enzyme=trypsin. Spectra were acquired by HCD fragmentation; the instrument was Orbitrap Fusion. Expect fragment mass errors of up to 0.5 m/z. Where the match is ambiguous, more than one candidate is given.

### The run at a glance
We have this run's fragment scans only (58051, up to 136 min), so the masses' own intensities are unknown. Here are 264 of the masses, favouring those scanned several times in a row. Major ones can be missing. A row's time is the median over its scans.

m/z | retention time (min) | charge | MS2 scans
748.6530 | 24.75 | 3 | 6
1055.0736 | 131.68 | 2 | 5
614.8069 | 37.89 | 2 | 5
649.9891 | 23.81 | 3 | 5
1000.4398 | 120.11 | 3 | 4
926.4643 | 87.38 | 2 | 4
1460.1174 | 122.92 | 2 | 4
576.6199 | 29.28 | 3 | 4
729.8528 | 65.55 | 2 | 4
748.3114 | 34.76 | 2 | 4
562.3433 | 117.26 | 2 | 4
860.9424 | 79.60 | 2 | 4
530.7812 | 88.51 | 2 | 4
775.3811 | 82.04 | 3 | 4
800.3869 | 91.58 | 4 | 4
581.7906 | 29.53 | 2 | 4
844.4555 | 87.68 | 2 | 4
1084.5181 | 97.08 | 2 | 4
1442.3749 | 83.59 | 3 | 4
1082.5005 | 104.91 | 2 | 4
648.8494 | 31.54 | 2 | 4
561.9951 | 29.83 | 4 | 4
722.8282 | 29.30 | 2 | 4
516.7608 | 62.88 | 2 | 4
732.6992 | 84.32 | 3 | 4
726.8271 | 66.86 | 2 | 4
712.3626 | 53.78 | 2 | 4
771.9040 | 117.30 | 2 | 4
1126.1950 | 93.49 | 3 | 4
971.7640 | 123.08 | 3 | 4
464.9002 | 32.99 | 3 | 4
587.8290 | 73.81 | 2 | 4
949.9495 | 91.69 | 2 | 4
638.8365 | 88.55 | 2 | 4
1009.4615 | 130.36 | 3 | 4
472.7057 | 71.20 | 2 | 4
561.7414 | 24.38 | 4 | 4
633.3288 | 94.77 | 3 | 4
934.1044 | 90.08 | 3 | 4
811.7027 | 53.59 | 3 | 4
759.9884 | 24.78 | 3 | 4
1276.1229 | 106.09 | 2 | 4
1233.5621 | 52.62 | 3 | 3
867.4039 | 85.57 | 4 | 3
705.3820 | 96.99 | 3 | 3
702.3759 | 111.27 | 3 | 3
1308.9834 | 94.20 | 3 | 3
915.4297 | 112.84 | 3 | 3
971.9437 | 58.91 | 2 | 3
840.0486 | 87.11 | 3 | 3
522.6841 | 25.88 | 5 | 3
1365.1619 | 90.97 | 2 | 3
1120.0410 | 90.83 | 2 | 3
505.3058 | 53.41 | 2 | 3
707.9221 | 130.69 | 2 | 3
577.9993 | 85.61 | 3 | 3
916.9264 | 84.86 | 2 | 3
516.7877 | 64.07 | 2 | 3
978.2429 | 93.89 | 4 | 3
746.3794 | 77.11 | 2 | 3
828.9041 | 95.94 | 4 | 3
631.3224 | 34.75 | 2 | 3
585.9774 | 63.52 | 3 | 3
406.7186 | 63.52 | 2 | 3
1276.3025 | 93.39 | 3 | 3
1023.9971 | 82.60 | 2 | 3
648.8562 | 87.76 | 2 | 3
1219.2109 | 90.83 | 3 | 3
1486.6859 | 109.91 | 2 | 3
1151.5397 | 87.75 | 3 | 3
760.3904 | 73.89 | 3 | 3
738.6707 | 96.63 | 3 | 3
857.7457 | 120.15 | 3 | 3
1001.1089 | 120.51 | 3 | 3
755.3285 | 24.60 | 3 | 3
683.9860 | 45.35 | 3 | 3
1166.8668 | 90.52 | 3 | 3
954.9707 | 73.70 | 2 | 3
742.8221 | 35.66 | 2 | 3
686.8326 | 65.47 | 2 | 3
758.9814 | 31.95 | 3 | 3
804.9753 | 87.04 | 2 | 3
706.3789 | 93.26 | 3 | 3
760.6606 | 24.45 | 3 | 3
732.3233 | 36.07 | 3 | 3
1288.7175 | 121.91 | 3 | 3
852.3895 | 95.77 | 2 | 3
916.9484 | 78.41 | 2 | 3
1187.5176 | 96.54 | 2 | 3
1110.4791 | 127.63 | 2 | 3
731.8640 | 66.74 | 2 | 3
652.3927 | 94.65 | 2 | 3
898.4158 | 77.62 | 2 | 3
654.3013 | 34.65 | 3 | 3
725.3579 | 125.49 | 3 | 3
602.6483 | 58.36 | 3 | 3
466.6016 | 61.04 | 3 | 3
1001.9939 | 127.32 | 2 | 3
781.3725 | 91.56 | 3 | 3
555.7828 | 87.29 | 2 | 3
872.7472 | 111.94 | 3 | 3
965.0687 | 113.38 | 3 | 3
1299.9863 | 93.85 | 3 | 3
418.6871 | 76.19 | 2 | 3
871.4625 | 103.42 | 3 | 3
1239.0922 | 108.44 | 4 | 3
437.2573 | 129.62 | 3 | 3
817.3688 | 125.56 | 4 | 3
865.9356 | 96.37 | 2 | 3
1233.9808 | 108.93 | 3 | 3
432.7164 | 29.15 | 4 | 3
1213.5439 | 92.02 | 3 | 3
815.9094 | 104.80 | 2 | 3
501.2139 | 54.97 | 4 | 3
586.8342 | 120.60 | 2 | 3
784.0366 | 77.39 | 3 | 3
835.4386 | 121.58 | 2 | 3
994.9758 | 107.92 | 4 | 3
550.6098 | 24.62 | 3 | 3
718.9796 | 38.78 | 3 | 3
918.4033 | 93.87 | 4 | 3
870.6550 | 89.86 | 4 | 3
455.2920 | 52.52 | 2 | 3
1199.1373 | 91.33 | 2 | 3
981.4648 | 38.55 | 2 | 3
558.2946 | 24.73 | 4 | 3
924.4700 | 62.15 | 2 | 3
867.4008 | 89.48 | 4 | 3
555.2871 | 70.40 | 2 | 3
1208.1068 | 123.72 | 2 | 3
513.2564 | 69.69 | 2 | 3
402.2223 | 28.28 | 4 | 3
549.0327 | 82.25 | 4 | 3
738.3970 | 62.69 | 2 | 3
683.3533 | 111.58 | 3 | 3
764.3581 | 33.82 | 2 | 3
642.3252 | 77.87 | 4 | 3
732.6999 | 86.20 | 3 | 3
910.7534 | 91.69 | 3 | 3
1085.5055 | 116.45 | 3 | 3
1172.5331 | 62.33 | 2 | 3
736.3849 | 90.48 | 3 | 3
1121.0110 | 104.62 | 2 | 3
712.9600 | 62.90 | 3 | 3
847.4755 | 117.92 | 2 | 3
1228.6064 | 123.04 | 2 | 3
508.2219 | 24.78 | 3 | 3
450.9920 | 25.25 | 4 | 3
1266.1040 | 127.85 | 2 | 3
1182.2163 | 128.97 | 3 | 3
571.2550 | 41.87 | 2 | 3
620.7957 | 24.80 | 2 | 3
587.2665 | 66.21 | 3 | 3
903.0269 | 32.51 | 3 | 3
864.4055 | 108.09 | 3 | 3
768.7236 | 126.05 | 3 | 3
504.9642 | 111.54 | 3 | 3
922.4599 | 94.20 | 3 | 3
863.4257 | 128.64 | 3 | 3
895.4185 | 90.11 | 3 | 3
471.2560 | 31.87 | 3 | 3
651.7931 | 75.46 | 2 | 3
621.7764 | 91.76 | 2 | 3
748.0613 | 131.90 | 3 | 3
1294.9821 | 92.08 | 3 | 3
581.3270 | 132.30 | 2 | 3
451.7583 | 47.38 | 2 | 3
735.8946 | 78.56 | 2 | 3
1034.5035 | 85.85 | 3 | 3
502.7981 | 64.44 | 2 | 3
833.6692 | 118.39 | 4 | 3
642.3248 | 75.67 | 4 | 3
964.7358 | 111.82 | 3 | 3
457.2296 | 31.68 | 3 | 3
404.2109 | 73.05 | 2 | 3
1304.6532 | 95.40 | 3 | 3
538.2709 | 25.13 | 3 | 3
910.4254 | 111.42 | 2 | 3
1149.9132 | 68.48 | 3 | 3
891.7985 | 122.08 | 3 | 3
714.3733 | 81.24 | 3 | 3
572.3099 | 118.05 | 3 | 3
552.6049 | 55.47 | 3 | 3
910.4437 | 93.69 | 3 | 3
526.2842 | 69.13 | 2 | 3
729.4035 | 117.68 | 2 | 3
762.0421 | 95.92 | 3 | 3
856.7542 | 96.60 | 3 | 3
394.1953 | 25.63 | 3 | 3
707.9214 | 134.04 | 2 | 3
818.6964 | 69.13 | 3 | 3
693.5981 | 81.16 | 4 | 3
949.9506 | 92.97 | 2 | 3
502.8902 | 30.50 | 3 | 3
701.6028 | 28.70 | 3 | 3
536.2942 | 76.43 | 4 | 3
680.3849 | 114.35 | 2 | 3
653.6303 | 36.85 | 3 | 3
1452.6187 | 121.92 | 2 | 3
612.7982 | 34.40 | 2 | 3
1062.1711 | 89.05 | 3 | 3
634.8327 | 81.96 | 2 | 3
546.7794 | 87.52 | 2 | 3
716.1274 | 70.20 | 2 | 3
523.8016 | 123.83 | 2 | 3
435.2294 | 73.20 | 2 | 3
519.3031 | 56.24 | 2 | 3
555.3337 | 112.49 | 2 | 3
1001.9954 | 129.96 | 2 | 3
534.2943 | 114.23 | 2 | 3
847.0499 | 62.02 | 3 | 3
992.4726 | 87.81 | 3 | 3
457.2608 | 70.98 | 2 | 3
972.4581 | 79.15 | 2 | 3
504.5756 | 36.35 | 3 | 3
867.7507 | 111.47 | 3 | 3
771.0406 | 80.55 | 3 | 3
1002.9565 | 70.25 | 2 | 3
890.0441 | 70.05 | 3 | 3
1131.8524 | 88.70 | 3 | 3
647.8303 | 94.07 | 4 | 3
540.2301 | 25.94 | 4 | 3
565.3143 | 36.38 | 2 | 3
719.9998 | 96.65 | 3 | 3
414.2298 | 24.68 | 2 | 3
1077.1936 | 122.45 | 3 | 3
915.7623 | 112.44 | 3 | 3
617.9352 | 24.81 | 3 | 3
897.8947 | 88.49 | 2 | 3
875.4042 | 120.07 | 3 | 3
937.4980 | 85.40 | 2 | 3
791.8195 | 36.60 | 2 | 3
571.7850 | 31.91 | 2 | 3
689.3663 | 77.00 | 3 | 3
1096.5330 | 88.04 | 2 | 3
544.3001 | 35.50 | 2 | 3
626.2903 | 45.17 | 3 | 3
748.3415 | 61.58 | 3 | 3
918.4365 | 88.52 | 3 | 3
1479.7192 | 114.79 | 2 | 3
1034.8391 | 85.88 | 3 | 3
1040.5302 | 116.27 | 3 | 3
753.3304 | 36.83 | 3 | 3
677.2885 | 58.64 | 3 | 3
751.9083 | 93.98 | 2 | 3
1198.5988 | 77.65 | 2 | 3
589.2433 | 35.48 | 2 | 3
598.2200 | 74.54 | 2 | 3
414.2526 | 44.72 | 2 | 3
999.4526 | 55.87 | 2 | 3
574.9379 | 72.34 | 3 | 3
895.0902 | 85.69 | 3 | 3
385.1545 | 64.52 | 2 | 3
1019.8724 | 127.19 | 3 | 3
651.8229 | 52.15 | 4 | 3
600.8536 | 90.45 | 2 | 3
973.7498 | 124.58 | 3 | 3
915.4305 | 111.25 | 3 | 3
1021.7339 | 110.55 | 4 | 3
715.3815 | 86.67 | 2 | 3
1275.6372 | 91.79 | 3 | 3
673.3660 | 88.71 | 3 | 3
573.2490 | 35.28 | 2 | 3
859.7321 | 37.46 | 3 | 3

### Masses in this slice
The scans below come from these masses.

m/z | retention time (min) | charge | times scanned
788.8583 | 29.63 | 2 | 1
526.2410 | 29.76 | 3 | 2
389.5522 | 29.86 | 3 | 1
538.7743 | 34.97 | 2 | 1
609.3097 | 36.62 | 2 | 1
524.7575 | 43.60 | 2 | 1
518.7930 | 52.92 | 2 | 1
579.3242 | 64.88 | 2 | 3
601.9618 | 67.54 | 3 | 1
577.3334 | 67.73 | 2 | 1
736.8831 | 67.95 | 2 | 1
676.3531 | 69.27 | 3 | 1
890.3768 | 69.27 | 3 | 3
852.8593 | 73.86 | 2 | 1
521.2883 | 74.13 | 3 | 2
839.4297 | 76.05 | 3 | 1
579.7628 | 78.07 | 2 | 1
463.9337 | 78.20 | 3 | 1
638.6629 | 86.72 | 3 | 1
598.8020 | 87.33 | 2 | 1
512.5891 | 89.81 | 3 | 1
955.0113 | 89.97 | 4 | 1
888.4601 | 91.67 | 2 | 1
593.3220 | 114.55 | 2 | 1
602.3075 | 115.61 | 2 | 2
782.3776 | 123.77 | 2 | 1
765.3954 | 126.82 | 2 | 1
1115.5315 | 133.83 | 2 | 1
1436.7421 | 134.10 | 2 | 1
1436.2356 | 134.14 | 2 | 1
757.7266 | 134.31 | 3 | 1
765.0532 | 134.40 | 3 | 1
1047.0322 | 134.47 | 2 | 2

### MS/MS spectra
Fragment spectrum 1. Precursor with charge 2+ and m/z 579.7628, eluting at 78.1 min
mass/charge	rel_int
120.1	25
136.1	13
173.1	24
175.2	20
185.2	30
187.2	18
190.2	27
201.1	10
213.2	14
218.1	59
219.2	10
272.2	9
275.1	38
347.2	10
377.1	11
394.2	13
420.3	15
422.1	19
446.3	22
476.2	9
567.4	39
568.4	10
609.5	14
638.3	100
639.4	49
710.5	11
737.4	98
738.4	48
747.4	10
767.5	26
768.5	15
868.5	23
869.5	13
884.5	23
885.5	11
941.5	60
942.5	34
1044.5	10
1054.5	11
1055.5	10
Call: NCGFVAFMNR [0.90]
Fragment matches:
  120.1 immonium F
  175.2 y1
  190.2 a2
  201.1 b2-NH3
  218.1 b2
  272.2 y2-NH3
  275.1 b3
  394.2 a4
  420.3 y3
  422.1 b4
  567.4 y4
  568.4 y4 M+1
  638.3 y5
  639.4 y5 M+1
  737.4 y6
  738.4 y6 M+1
  884.5 y7
  885.5 y7 M+1
  941.5 y8
  942.5 y8 M+1
  1044.5 y9

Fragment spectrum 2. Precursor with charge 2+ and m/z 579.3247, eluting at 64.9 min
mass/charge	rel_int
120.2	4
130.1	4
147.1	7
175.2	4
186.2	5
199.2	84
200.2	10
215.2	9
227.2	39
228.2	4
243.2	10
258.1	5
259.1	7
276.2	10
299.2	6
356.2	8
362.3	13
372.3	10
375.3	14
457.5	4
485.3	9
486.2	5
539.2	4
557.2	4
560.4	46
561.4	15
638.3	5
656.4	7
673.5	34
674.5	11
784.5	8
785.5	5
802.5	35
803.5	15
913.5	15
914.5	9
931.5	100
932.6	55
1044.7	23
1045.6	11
Call: LLEELGQVEK [0.99]
Fragment matches:
  130.1 y1-NH3
  147.1 y1
  199.2 a2
  227.2 b2
  258.1 y2-H2O
  276.2 y2
  356.2 b3
  375.3 y3
  485.3 b4
  560.4 y5
  561.4 y5 M+1
  656.4 y6-NH3
  673.5 y6
  674.5 y6 M+1
  784.5 y7-H2O
  802.5 y7
  803.5 y7 M+1
  913.5 y8-H2O
  931.5 y8
  932.6 y8 M+1
  1044.7 y9
  1045.6 y9 M+1

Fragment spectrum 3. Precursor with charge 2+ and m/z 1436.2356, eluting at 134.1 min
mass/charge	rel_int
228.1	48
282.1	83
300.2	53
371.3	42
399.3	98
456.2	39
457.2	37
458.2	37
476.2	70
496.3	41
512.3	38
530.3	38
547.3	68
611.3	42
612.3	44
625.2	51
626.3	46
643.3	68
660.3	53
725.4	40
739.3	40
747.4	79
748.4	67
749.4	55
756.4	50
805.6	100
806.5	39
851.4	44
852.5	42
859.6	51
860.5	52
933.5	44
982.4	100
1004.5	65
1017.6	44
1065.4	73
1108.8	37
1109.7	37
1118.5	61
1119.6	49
Call: LSVVIGSSPQMWLNLQNAWSLAEAEK [0.90]
Fragment matches:
  282.1 b3-H2O
  300.2 b3
  399.3 b4
  476.2 y4
  512.3 b5
  547.3 y5
  660.3 y6
  725.4 b8-H2O
  747.4 y7
  933.5 y8
  1004.5 y9
  1108.8 y19²⁺
  1118.5 y10
  1119.6 y10 M+1

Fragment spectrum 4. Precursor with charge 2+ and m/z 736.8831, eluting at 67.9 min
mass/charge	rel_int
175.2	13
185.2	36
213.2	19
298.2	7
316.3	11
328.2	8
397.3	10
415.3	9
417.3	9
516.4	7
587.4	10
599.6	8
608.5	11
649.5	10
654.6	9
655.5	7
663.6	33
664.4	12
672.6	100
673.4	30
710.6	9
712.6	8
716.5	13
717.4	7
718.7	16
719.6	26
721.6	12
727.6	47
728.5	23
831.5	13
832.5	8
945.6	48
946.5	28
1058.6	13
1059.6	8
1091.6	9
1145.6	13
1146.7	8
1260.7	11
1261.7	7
Call: VLDSINDEAVIER [0.99]
Fragment matches:
  175.2 y1
  185.2 a2
  213.2 b2
  328.2 b3
  397.3 b4-H2O
  415.3 b4
  417.3 y3
  516.4 y4
  587.4 y5
  716.5 y6
  717.4 y6 M+1
  727.6 precursor-H2O²⁺
  831.5 y7
  832.5 y7 M+1
  945.6 y8
  946.5 y8 M+1
  1058.6 y9
  1059.6 y9 M+1
  1145.6 y10
  1146.7 y10 M+1
  1260.7 y11
  1261.7 y11 M+1

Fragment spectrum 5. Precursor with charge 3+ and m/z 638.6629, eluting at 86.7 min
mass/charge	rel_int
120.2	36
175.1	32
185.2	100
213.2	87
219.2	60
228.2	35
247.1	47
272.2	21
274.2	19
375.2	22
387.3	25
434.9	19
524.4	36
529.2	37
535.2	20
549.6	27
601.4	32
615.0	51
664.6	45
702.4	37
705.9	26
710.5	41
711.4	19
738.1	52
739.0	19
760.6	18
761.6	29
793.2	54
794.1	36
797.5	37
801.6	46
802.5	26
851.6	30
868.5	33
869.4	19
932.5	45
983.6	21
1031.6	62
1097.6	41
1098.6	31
Call: VLVQM(+15.99)VMNDASWHLVR [0.90]; alternatively VLVQMVM(+15.99)NDASWHLVR [0.05]
Fragment matches, assuming the first:
  175.1 y1
  185.2 a2
  213.2 b2
  274.2 y2
  387.3 y3
  434.9 y7²⁺
  524.4 y4
  535.2 y13³⁺
  549.6 y9²⁺
  615.0 y10²⁺
  664.6 y11²⁺
  710.5 y5
  711.4 y5 M+1
  738.1 y12²⁺
  797.5 y6
  851.6 y14²⁺
  868.5 y7
  869.4 y7 M+1
  983.6 y8
  1097.6 y9
  1098.6 y9 M+1

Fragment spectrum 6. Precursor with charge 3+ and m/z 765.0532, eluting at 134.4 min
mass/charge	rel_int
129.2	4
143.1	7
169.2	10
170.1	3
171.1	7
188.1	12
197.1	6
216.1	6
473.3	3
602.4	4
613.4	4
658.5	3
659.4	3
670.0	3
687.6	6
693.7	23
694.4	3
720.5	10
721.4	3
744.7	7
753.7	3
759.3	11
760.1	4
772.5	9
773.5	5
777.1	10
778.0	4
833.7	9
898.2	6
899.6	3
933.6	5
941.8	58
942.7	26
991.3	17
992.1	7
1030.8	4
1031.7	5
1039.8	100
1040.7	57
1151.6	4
Call: NTPVSELITLGENMGLENLAR + a sodium ion in place of a proton (+21.982 Da) (site open) [0.90]
Fragment matches:
  188.1 a2
  216.1 b2
  473.3 y4
  602.4 y5
  613.4 y11²⁺
  670.0 y12²⁺
  720.5 y13²⁺
  759.3 precursor-H2O³⁺
  772.5 y7
  773.5 y7 M+1
  777.1 y14²⁺
  833.7 y15²⁺
  898.2 y16²⁺
  941.8 y17²⁺
  991.3 y18²⁺
  1039.8 y19²⁺
  1151.6 y10-NH3

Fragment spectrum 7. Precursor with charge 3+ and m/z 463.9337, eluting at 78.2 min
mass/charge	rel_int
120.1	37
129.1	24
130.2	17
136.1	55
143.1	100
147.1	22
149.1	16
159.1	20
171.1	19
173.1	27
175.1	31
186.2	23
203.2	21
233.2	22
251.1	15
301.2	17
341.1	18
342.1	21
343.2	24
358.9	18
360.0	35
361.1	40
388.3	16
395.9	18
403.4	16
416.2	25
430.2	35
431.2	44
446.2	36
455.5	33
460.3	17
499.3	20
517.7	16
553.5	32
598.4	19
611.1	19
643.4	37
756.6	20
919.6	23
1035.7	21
Call: GINADYLNLLKR [0.99]
Fragment matches:
  136.1 immonium Y
  143.1 a2
  171.1 b2
  175.1 y1
  416.2 y3
  431.2 b8²⁺
  460.3 y7²⁺
  517.7 y8²⁺
  553.5 y9²⁺
  643.4 y5
  756.6 y6
  919.6 y7

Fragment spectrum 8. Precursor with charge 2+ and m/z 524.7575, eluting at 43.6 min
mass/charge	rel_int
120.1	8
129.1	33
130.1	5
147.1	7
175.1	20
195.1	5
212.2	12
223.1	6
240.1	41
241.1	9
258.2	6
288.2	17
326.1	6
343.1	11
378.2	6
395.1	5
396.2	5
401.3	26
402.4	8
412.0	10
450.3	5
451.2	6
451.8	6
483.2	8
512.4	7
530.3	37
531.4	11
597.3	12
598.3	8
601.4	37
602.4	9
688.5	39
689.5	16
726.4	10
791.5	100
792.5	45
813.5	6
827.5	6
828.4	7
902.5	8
Call: EQCSAELLR [0.90]
Fragment matches:
  175.1 y1
  240.1 b2-H2O
  258.2 b2
  288.2 y2
  343.1 b3-H2O
  401.3 y3
  402.4 y3 M+1
  512.4 y4-H2O
  530.3 y4
  531.4 y4 M+1
  601.4 y5
  602.4 y5 M+1
  688.5 y6
  689.5 y6 M+1
  791.5 y7
  792.5 y7 M+1
  902.5 y8-NH3

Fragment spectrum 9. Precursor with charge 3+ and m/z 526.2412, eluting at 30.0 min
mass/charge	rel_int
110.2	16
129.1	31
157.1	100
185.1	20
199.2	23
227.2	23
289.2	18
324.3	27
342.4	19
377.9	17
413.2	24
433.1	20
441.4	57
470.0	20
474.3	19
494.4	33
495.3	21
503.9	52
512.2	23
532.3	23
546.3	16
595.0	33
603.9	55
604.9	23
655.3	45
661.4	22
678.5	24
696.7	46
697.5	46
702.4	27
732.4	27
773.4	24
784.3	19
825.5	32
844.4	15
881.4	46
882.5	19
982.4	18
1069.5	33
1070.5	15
Call: AISVHSTPEGCSSACK [0.90]
Fragment matches:
  110.2 immonium H
  129.1 y1-H2O
  157.1 a2
  185.1 b2
  441.4 y9²⁺
  495.3 y5
  595.0 y12-H2O²⁺
  603.9 y12²⁺
  655.3 y7
  678.5 b7-H2O
  696.7 y14²⁺
  784.3 y8
  881.4 y9
  882.5 y9 M+1
  982.4 y10
  1069.5 y11
  1070.5 y11 M+1

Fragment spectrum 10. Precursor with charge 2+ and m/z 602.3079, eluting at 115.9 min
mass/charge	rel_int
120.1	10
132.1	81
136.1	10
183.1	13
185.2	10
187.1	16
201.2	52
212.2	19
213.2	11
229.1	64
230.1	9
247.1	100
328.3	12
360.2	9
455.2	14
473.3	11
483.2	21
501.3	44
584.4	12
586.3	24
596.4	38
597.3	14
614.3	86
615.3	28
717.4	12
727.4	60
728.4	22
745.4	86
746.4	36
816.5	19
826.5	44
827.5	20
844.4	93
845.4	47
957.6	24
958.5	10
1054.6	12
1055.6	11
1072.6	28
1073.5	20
Call: ESFHLMVLDL [0.99]
Fragment matches:
  120.1 immonium F
  132.1 y1
  229.1 y2-H2O
  247.1 y2
  360.2 y3
  473.3 a4
  483.2 b4-H2O
  501.3 b4
  586.3 a5
  596.4 b5-H2O
  597.3 b5-H2O M+1
  614.3 b5
  615.3 b5 M+1
  717.4 a6
  727.4 b6-H2O
  728.4 b6-H2O M+1
  745.4 b6
  746.4 b6 M+1
  816.5 a7
  826.5 b7-H2O
  827.5 b7-H2O M+1
  844.4 b7
  845.4 b7 M+1
  957.6 b8
  958.5 b8 M+1
  1054.6 b9-H2O
  1072.6 b9
  1073.5 b9 M+1

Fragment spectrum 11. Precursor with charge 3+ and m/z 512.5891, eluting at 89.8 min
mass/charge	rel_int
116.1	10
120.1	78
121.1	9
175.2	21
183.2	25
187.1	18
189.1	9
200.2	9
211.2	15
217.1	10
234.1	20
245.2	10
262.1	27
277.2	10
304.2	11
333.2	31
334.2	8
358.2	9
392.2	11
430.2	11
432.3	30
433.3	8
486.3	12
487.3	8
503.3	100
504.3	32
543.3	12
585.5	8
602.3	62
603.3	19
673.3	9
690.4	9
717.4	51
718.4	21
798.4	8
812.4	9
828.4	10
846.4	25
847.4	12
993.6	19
Call: NFAPIFEDVAQER [0.99]
Fragment matches:
  120.1 immonium F
  175.2 y1
  234.1 a2
  245.2 b2-NH3
  262.1 b2
  304.2 y2
  333.2 b3
  430.2 b4
  432.3 y3
  433.3 y3 M+1
  486.3 y4-NH3
  503.3 y4
  504.3 y4 M+1
  543.3 b5
  602.3 y5
  603.3 y5 M+1
  690.4 b6
  717.4 y6
  718.4 y6 M+1
  828.4 y7-H2O
  846.4 y7
  847.4 y7 M+1
  993.6 y8

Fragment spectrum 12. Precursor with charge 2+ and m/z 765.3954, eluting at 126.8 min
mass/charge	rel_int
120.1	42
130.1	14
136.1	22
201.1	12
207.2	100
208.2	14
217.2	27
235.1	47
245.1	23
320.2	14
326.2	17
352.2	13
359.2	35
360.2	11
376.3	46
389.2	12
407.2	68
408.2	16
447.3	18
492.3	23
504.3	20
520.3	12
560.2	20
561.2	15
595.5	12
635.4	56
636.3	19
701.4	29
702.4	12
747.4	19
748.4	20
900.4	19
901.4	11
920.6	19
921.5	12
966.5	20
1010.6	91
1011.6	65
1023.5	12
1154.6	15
Call: SFGDIPLVHGMPFI [0.99]
Fragment matches:
  120.1 immonium F
  207.2 a2
  217.2 b2-H2O
  235.1 b2
  359.2 y3-NH3
  360.2 y3-NH3 M+1
  376.3 y3
  389.2 b4-H2O
  407.2 b4
  408.2 b4 M+1
  492.3 a5
  520.3 b5
  701.4 y6
  702.4 y6 M+1
  966.5 b9
  1010.6 y9
  1011.6 y9 M+1
  1023.5 b10
  1154.6 b11

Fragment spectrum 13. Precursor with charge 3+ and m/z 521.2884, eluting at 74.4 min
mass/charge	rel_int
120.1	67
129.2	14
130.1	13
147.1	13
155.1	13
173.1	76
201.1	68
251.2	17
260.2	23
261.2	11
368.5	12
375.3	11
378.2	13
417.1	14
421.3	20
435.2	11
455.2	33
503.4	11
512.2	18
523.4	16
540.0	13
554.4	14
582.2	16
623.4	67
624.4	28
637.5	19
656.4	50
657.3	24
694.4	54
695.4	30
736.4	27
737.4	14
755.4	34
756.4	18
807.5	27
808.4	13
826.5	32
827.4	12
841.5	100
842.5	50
Call: HLGFPALAVSLDGHK [0.99]
Fragment matches:
  120.1 immonium F
  129.2 y1-H2O
  147.1 y1
  251.2 b2
  378.2 y7²⁺
  455.2 b4
  623.4 b6
  624.4 b6 M+1
  656.4 y6
  657.3 y6 M+1
  736.4 b7
  737.4 b7 M+1
  755.4 y7
  756.4 y7 M+1
  807.5 b8
  808.4 b8 M+1
  826.5 y8
  827.4 y8 M+1

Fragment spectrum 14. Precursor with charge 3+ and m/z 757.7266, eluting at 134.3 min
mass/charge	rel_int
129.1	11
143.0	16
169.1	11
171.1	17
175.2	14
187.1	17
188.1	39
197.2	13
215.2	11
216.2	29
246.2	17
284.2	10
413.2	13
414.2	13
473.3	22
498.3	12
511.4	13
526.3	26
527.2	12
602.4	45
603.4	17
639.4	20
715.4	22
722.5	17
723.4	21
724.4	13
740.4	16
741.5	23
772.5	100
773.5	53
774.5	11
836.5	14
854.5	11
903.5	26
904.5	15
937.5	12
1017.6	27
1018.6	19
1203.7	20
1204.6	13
Against scan 6, this peptide measures about 21.98 Da lighter. Shared peaks include scan 6's b2, y4, y5 and y7.
Call: NTPVSELITLGENMGLENLAR [0.99]
Fragment matches:
  175.2 y1
  188.1 a2
  216.2 b2
  246.2 y2
  473.3 y4
  602.4 y5
  603.4 y5 M+1
  715.4 y6
  723.4 b7-H2O
  741.5 b7
  772.5 y7
  773.5 y7 M+1
  836.5 b8-H2O
  854.5 b8
  903.5 y8
  904.5 y8 M+1
  937.5 b9-H2O
  1017.6 y9
  1018.6 y9 M+1
  1203.7 y11
  1204.6 y11 M+1

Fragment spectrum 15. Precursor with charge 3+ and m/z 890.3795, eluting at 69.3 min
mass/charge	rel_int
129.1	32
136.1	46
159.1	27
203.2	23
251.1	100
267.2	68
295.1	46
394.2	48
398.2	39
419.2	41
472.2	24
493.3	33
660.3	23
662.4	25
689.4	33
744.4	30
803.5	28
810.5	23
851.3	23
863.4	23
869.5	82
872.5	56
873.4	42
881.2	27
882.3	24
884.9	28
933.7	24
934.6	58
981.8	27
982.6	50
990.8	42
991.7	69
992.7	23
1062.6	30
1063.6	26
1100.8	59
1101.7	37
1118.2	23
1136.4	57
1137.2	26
Call: none found

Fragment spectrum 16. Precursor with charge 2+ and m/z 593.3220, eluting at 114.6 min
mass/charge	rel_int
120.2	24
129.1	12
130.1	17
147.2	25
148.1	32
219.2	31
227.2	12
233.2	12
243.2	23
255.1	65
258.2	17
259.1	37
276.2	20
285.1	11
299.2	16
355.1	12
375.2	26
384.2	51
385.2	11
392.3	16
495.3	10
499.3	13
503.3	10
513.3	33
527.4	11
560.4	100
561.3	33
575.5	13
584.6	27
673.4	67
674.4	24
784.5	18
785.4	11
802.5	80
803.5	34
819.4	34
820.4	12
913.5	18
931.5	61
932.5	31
Relative to scan 2, this peptide measures about 27.99 Da heavier. Shared peaks include that scan's y1, y2, y3, y5, y6, y7 and y8. Moved by the same mass: that scan's b2 to 255.1, b3 to 384.2, b4 to 513.3.
Call: (+27.99)-LLEELGQVEK [0.85]
Fragment matches:
  129.1 y1-H2O
  130.1 y1-NH3
  147.2 y1
  227.2 a2
  255.1 b2
  258.2 y2-H2O
  259.1 y2-NH3
  276.2 y2
  375.2 y3
  384.2 b3
  385.2 b3 M+1
  495.3 b4-H2O
  503.3 y4
  513.3 b4
  560.4 y5
  561.3 y5 M+1
  584.6 precursor-H2O²⁺
  673.4 y6
  674.4 y6 M+1
  784.5 y7-H2O
  802.5 y7
  803.5 y7 M+1
  913.5 y8-H2O
  931.5 y8
  932.5 y8 M+1

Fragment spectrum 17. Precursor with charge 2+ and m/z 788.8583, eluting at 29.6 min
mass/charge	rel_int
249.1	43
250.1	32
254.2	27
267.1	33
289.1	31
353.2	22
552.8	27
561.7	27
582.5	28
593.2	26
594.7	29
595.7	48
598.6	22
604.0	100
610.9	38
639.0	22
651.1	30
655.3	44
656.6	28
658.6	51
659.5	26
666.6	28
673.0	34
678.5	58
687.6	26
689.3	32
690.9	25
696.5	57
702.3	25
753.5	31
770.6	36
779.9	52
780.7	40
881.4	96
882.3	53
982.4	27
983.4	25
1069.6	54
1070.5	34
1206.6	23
Same neutral mass as scan 9, at another charge and at about the same time. Recurring here: scan 9's y7, y9, y10, y11 and y12²⁺.
Call: AISVHSTPEGCSSACK [0.90]
Fragment matches:
  254.2 b3-H2O
  353.2 b4-H2O
  598.6 y6
  604.0 y12²⁺
  655.3 y7
  678.5 b7-H2O
  696.5 b7
  753.5 y15²⁺
  779.9 precursor-H2O²⁺
  881.4 y9
  882.3 y9 M+1
  982.4 y10
  1069.6 y11
  1070.5 y11 M+1
  1206.6 y12

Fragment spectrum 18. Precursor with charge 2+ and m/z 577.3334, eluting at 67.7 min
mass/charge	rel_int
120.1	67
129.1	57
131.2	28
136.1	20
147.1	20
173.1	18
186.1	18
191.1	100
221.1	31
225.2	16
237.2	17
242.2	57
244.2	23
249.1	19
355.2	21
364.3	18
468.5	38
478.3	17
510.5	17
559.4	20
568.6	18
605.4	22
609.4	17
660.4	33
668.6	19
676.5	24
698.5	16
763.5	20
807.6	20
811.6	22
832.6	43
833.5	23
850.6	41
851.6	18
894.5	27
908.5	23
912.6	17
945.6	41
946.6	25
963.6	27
Call: LQLIHASSLTA [0.99]
Fragment matches:
  173.1 y2-H2O
  191.1 y2
  225.2 b2-NH3
  242.2 b2
  355.2 b3
  468.5 b4
  478.3 y5
  568.6 precursor-H2O²⁺
  605.4 b5
  676.5 b6
  763.5 b7
  832.6 b8-H2O
  850.6 b8
  851.6 b8 M+1
  894.5 y9-H2O
  912.6 y9
  945.6 b9-H2O
  963.6 b9

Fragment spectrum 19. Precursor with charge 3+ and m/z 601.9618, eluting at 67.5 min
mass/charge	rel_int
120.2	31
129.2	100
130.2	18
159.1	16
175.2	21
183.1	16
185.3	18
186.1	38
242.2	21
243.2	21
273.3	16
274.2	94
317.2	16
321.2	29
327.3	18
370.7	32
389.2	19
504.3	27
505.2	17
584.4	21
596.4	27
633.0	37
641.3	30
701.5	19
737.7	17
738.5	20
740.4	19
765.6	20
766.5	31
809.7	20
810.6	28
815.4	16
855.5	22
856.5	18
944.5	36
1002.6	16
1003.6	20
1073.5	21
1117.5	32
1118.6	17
Call: GKSGPLFS(+27.99)FDVHDDVR [0.90]
Fragment matches:
  120.2 immonium F
  175.2 y1
  186.1 b2
  273.3 b3
  274.2 y2
  321.2 y5²⁺
  370.7 y6²⁺
  389.2 y3
  504.3 y4
  633.0 y10²⁺
  641.3 y5
  737.7 y12²⁺
  740.4 y6
  766.5 y13²⁺
  815.4 b15²⁺
  855.5 y7
  1002.6 y8
  1117.5 y9
  1118.6 y9 M+1

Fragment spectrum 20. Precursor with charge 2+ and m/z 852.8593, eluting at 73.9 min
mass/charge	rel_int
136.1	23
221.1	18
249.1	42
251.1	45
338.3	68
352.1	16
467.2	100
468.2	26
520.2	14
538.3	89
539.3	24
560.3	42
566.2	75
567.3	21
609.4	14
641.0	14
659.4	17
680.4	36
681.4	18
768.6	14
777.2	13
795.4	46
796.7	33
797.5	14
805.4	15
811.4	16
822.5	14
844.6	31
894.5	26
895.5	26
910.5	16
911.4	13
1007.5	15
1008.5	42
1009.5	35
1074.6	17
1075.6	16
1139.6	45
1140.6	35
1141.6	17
Call: [-17.0265]-QHCDVMNVDAGVDYR [0.90]
Fragment matches:
  136.1 immonium Y
  221.1 a2
  249.1 b2
  338.3 y2
  352.1 b3
  467.2 b4
  468.2 b4 M+1
  538.3 a5
  566.2 b5
  567.3 b5 M+1
  609.4 y5
  680.4 y6
  681.4 y6 M+1
  795.4 y7
  811.4 b7
  894.5 y8
  910.5 b8
  1008.5 y9
  1139.6 y10
  1140.6 y10 M+1

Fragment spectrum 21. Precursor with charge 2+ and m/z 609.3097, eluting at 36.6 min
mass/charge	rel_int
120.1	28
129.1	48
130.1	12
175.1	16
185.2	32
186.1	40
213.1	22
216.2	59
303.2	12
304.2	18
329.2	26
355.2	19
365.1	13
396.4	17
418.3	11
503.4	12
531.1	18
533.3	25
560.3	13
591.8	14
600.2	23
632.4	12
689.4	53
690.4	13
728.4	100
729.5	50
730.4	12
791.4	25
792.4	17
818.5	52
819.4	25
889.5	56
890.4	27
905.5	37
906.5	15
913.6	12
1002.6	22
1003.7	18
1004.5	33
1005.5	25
Call: TNLAEGVTEQR [0.99]
Fragment matches:
  175.1 y1
  216.2 b2
  303.2 y2
  329.2 b3
  533.3 y4
  600.2 precursor-H2O²⁺
  632.4 y5
  689.4 y6
  690.4 y6 M+1
  818.5 y7
  819.4 y7 M+1
  889.5 y8
  890.4 y8 M+1
  1002.6 y9
  1003.7 y9 M+1

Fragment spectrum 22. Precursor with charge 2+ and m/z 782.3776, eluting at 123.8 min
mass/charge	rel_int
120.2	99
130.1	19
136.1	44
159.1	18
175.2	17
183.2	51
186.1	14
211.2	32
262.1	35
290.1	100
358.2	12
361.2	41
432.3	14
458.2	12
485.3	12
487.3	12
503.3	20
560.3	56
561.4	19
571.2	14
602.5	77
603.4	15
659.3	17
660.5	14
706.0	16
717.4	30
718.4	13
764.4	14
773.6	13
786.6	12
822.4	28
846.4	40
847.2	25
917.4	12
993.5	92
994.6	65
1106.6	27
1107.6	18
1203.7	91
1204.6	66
Against scan 11, this peptide measures about 28.00 Da heavier. Recurring here: that scan's y1, y3, y4, y6, y7 and y8. Shifted by that mass: that scan's b2 to 290.1, b3 to 361.2, b4 to 458.2, b5 to 571.2, b6 to 718.4.
Call: (+27.99)-NFAPIFEDVAQER [0.90]
Fragment matches:
  120.2 immonium F
  175.2 y1
  262.1 a2
  290.1 b2
  361.2 b3
  432.3 y3
  458.2 b4
  485.3 y4-H2O
  503.3 y4
  571.2 b5
  602.5 y5 or y10²⁺
  717.4 y6
  718.4 b6
  773.6 precursor-H2O²⁺
  846.4 y7
  847.2 y7 M+1
  993.5 y8
  994.6 y8 M+1
  1106.6 y9
  1107.6 y9 M+1
  1203.7 y10
  1204.6 y10 M+1

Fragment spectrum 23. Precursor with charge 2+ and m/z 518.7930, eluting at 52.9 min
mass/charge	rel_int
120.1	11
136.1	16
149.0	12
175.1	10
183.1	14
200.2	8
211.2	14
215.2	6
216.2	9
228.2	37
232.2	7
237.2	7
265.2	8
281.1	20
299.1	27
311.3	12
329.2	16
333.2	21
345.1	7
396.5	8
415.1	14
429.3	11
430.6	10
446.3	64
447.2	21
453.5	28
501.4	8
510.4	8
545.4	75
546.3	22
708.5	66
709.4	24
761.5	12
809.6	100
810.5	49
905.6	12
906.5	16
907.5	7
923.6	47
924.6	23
Call: LNTYVSLAR [0.99]
Fragment matches:
  136.1 immonium Y
  175.1 y1
  200.2 a2
  211.2 b2-NH3
  228.2 b2
  311.3 b3-H2O
  329.2 b3
  429.3 y4-NH3
  446.3 y4
  447.2 y4 M+1
  545.4 y5
  546.3 y5 M+1
  708.5 y6
  709.4 y6 M+1
  809.6 y7
  810.5 y7 M+1
  905.6 y8-H2O
  906.5 y8-NH3
  907.5 y8-NH3 M+1
  923.6 y8
  924.6 y8 M+1

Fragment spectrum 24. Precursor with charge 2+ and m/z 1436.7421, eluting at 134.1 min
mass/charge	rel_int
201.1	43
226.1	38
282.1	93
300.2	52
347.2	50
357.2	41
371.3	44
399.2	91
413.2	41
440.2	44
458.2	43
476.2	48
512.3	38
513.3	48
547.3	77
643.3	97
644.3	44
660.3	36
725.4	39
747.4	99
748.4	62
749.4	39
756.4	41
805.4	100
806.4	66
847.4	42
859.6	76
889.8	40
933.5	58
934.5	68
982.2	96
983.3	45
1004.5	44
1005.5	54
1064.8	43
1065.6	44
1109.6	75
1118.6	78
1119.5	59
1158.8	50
Call: LSVVIGSSPQMWLNLQNAWSLAEAEK with an M+1 precursor [0.98]
Fragment matches:
  201.1 b2
  282.1 b3-H2O
  300.2 b3
  347.2 y3
  371.3 a4
  399.2 b4
  476.2 y4
  512.3 b5
  547.3 y5
  660.3 y6
  725.4 b8-H2O
  747.4 y7
  748.4 y7 M+1
  933.5 y8
  1004.5 y9
  1118.6 y10
  1119.5 y10 M+1

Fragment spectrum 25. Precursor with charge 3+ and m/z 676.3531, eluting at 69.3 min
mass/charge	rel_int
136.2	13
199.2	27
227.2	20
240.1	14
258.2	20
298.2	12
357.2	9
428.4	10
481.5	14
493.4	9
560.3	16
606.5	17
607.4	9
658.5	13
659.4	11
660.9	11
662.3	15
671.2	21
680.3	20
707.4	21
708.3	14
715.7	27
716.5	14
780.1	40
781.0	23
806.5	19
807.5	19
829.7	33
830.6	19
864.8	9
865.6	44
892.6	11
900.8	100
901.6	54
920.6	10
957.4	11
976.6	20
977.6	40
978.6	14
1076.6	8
Call: LLAAVEAFYSPPSHDRPR with an M+1 precursor [0.40]
Fragment matches:
  136.2 immonium Y
  199.2 a2
  227.2 b2
  298.2 b3
  428.4 y3
  606.5 y10²⁺
  662.3 y5-H2O
  680.3 y5 or y11²⁺
  715.7 y12²⁺
  780.1 y13²⁺
  829.7 y14²⁺
  864.8 y15²⁺
  900.8 y16²⁺
  957.4 y17²⁺

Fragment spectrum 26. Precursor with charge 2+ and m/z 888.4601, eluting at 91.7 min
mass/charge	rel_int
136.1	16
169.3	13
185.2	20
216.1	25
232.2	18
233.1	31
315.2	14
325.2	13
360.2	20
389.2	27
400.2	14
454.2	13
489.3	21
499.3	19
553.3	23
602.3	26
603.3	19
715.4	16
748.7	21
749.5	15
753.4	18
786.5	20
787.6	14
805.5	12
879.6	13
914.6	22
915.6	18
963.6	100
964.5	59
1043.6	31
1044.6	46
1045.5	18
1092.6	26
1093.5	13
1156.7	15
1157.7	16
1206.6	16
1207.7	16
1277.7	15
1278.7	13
Call: ALSQVANEPITVFCAGR [0.90]
Fragment matches:
  185.2 b2
  232.2 y2
  389.2 y4-NH3
  400.2 b4
  499.3 b5
  553.3 y5 or b6-NH3
  753.4 y7
  879.6 precursor-H2O²⁺
  963.6 y9
  964.5 y9 M+1
  1092.6 y10
  1093.5 y10 M+1
  1206.6 y11
  1277.7 y12
  1278.7 y12 M+1

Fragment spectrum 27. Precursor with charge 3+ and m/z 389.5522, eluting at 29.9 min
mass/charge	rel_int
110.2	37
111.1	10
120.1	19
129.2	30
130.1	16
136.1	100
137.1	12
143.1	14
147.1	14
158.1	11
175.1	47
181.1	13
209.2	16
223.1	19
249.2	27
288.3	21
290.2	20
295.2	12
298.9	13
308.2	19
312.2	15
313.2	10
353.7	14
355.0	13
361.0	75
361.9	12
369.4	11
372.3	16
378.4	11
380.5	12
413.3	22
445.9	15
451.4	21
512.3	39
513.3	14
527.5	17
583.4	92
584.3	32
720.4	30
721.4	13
Call: LYGIHAVTHR [0.99]
Fragment matches:
  110.2 immonium H
  136.1 immonium Y
  158.1 y1-NH3
  175.1 y1
  249.2 a2
  312.2 y2
  361.0 y6²⁺
  413.3 y3
  445.9 y8²⁺
  512.3 y4
  513.3 y4 M+1
  527.5 y9²⁺
  583.4 y5
  720.4 y6
  721.4 y6 M+1

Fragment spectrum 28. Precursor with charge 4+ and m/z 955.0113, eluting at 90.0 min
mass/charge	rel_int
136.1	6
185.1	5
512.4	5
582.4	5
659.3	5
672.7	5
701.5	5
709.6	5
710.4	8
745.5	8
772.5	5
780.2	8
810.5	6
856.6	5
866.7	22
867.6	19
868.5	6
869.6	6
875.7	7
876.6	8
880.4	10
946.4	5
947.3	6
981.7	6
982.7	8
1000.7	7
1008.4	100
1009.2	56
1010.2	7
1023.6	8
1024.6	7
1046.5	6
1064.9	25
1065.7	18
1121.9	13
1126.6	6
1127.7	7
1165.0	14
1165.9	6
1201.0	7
Call: VIQNSTECTDAQQASLLPSVPALKGEIPSPQLTRPK [0.60]
Fragment matches:
  185.1 a2
  512.4 y9²⁺
  772.5 b7
  866.7 y16²⁺
  981.7 y28³⁺
  1008.4 y19²⁺
  1023.6 y9
  1064.9 y20²⁺
  1127.7 b22²⁺
  1165.0 y22²⁺

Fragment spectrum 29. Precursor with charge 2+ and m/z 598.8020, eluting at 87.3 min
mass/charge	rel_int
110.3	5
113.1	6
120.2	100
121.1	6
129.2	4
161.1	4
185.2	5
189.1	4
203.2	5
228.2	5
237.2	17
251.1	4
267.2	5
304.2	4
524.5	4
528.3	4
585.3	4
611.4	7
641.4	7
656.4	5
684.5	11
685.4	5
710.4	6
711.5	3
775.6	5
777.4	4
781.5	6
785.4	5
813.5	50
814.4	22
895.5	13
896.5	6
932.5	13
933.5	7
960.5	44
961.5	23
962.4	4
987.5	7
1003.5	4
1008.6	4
Call: ERIEGVEFFA [0.98]
Fragment matches:
  120.2 immonium F
  237.2 y2
  528.3 b4
  585.3 b5
  656.4 a6
  684.5 b6
  685.4 b6 M+1
  785.4 a7
  813.5 b7
  814.4 b7 M+1
  932.5 a8
  960.5 b8
  961.5 b8 M+1

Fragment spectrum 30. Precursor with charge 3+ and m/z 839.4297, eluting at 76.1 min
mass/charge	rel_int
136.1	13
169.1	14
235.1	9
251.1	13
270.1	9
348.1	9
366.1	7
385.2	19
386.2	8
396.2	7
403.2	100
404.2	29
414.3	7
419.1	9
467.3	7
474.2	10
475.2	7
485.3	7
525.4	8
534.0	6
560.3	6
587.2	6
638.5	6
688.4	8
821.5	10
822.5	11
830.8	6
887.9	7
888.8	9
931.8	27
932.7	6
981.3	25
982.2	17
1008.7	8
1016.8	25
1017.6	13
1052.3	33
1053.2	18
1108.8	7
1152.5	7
Call: AAASLAAVSGTAAASLGSAQPTDLGAHK and a sodium ion in place of a proton (+21.982 Da), position not fixed by the fragments [0.40]
Fragment matches:
  396.2 b5-H2O
  414.3 b5
  467.3 b6-H2O
  485.3 b6
  525.4 y5
  887.9 y19²⁺
  931.8 y20²⁺
  981.3 y21²⁺
  1016.8 y22²⁺
  1052.3 y23²⁺
  1152.5 y25²⁺

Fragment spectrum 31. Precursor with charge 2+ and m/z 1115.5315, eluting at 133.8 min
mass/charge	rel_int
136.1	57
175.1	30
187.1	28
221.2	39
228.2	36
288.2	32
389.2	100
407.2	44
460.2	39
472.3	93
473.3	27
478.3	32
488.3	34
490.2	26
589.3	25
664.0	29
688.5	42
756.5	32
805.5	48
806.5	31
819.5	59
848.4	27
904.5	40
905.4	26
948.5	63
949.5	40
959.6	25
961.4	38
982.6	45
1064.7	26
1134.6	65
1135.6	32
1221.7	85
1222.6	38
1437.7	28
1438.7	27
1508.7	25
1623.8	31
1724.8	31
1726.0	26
Call: YGVSVTDACISWEMTDALLR [0.90]
Fragment matches:
  175.1 y1
  221.2 b2
  288.2 y2
  389.2 b4-H2O
  407.2 b4
  472.3 y4
  473.3 y4 M+1
  478.3 a5
  488.3 b5-H2O
  589.3 b6-H2O
  688.5 y6
  819.5 y7
  948.5 y8
  949.5 y8 M+1
  1134.6 y9
  1135.6 y9 M+1
  1221.7 y10
  1222.6 y10 M+1
  1437.7 y12
  1438.7 y12 M+1
  1508.7 y13
  1623.8 y14
  1724.8 y15
  1726.0 y15 M+1

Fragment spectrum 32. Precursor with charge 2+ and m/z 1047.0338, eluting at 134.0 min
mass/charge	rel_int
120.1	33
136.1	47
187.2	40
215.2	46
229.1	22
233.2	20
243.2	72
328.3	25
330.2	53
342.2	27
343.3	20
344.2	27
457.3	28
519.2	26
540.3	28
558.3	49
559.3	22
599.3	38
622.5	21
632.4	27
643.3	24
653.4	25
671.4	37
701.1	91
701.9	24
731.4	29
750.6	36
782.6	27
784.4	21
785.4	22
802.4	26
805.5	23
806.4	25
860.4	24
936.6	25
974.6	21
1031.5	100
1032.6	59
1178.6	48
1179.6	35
Call: TLDLDIMLFGNEVINTER [0.99]
Fragment matches:
  120.1 immonium F
  187.2 a2
  215.2 b2
  330.2 b3
  519.2 y4
  540.3 b5-H2O
  558.3 b5
  559.3 b5 M+1
  632.4 y5
  643.3 a6
  653.4 b6-H2O
  671.4 b6
  731.4 y6
  784.4 b7-H2O
  785.4 b7-NH3
  802.4 b7
  860.4 y7
  974.6 y8
  1031.5 y9
  1032.6 y9 M+1
  1178.6 y10
  1179.6 y10 M+1

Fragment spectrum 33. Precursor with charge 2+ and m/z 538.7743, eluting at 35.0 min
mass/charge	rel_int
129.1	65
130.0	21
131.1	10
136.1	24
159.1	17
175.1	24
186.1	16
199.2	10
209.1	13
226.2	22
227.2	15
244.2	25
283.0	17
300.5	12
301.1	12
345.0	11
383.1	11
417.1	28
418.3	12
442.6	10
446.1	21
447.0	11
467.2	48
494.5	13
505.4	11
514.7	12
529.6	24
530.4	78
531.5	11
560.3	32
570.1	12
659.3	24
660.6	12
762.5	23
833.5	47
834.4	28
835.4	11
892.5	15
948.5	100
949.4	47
Call: KDACELIER [0.90]
Fragment matches:
  175.1 y1
  226.2 b2-H2O
  244.2 b2
  530.4 y4
  531.5 y4 M+1
  659.3 y5
  762.5 y6
  833.5 y7
  834.4 y7 M+1
  948.5 y8
  949.4 y8 M+1

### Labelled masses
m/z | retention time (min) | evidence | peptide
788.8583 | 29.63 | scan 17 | AISVHSTPEGCSSACK
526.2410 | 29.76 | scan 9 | AISVHSTPEGCSSACK
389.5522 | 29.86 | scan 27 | LYGIHAVTHR
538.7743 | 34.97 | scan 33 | KDACELIER
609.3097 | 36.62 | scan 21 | TNLAEGVTEQR
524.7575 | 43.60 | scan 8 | EQCSAELLR
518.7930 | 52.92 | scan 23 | LNTYVSLAR
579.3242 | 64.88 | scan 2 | LLEELGQVEK
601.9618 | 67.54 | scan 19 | GKSGPLFS(+27.99)FDVHDDVR
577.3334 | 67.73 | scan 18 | LQLIHASSLTA
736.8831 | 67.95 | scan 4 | VLDSINDEAVIER
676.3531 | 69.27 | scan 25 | LLAAVEAFYSPPSHDRPR with an M+1 precursor (only a guess)
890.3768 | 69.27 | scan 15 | not assigned
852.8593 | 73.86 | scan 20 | [-17.0265]-QHCDVMNVDAGVDYR
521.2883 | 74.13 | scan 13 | HLGFPALAVSLDGHK
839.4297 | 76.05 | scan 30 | AAASLAAVSGTAAASLGSAQPTDLGAHK with a sodium ion in place of a proton (+21.982 Da) (unlocalised) (only a guess)
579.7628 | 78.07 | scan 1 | NCGFVAFMNR
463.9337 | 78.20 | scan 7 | GINADYLNLLKR
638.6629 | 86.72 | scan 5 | VLVQM(+15.99)VMNDASWHLVR (site uncertain)
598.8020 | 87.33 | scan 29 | ERIEGVEFFA
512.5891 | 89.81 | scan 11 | NFAPIFEDVAQER
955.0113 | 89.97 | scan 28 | VIQNSTECTDAQQASLLPSVPALKGEIPSPQLTRPK (uncertain)
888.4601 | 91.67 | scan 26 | ALSQVANEPITVFCAGR
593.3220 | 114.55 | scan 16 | (+27.99)-LLEELGQVEK
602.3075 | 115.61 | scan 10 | ESFHLMVLDL
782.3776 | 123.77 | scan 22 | (+27.99)-NFAPIFEDVAQER
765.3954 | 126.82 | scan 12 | SFGDIPLVHGMPFI
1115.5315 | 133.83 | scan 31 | YGVSVTDACISWEMTDALLR
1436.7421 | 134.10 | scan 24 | LSVVIGSSPQMWLNLQNAWSLAEAEK with an M+1 precursor
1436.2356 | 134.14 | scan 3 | LSVVIGSSPQMWLNLQNAWSLAEAEK
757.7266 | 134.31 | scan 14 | NTPVSELITLGENMGLENLAR
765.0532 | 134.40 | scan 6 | NTPVSELITLGENMGLENLAR, carrying a sodium ion in place of a proton (+21.982 Da) at an undetermined site
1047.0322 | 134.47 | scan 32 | TLDLDIMLFGNEVINTER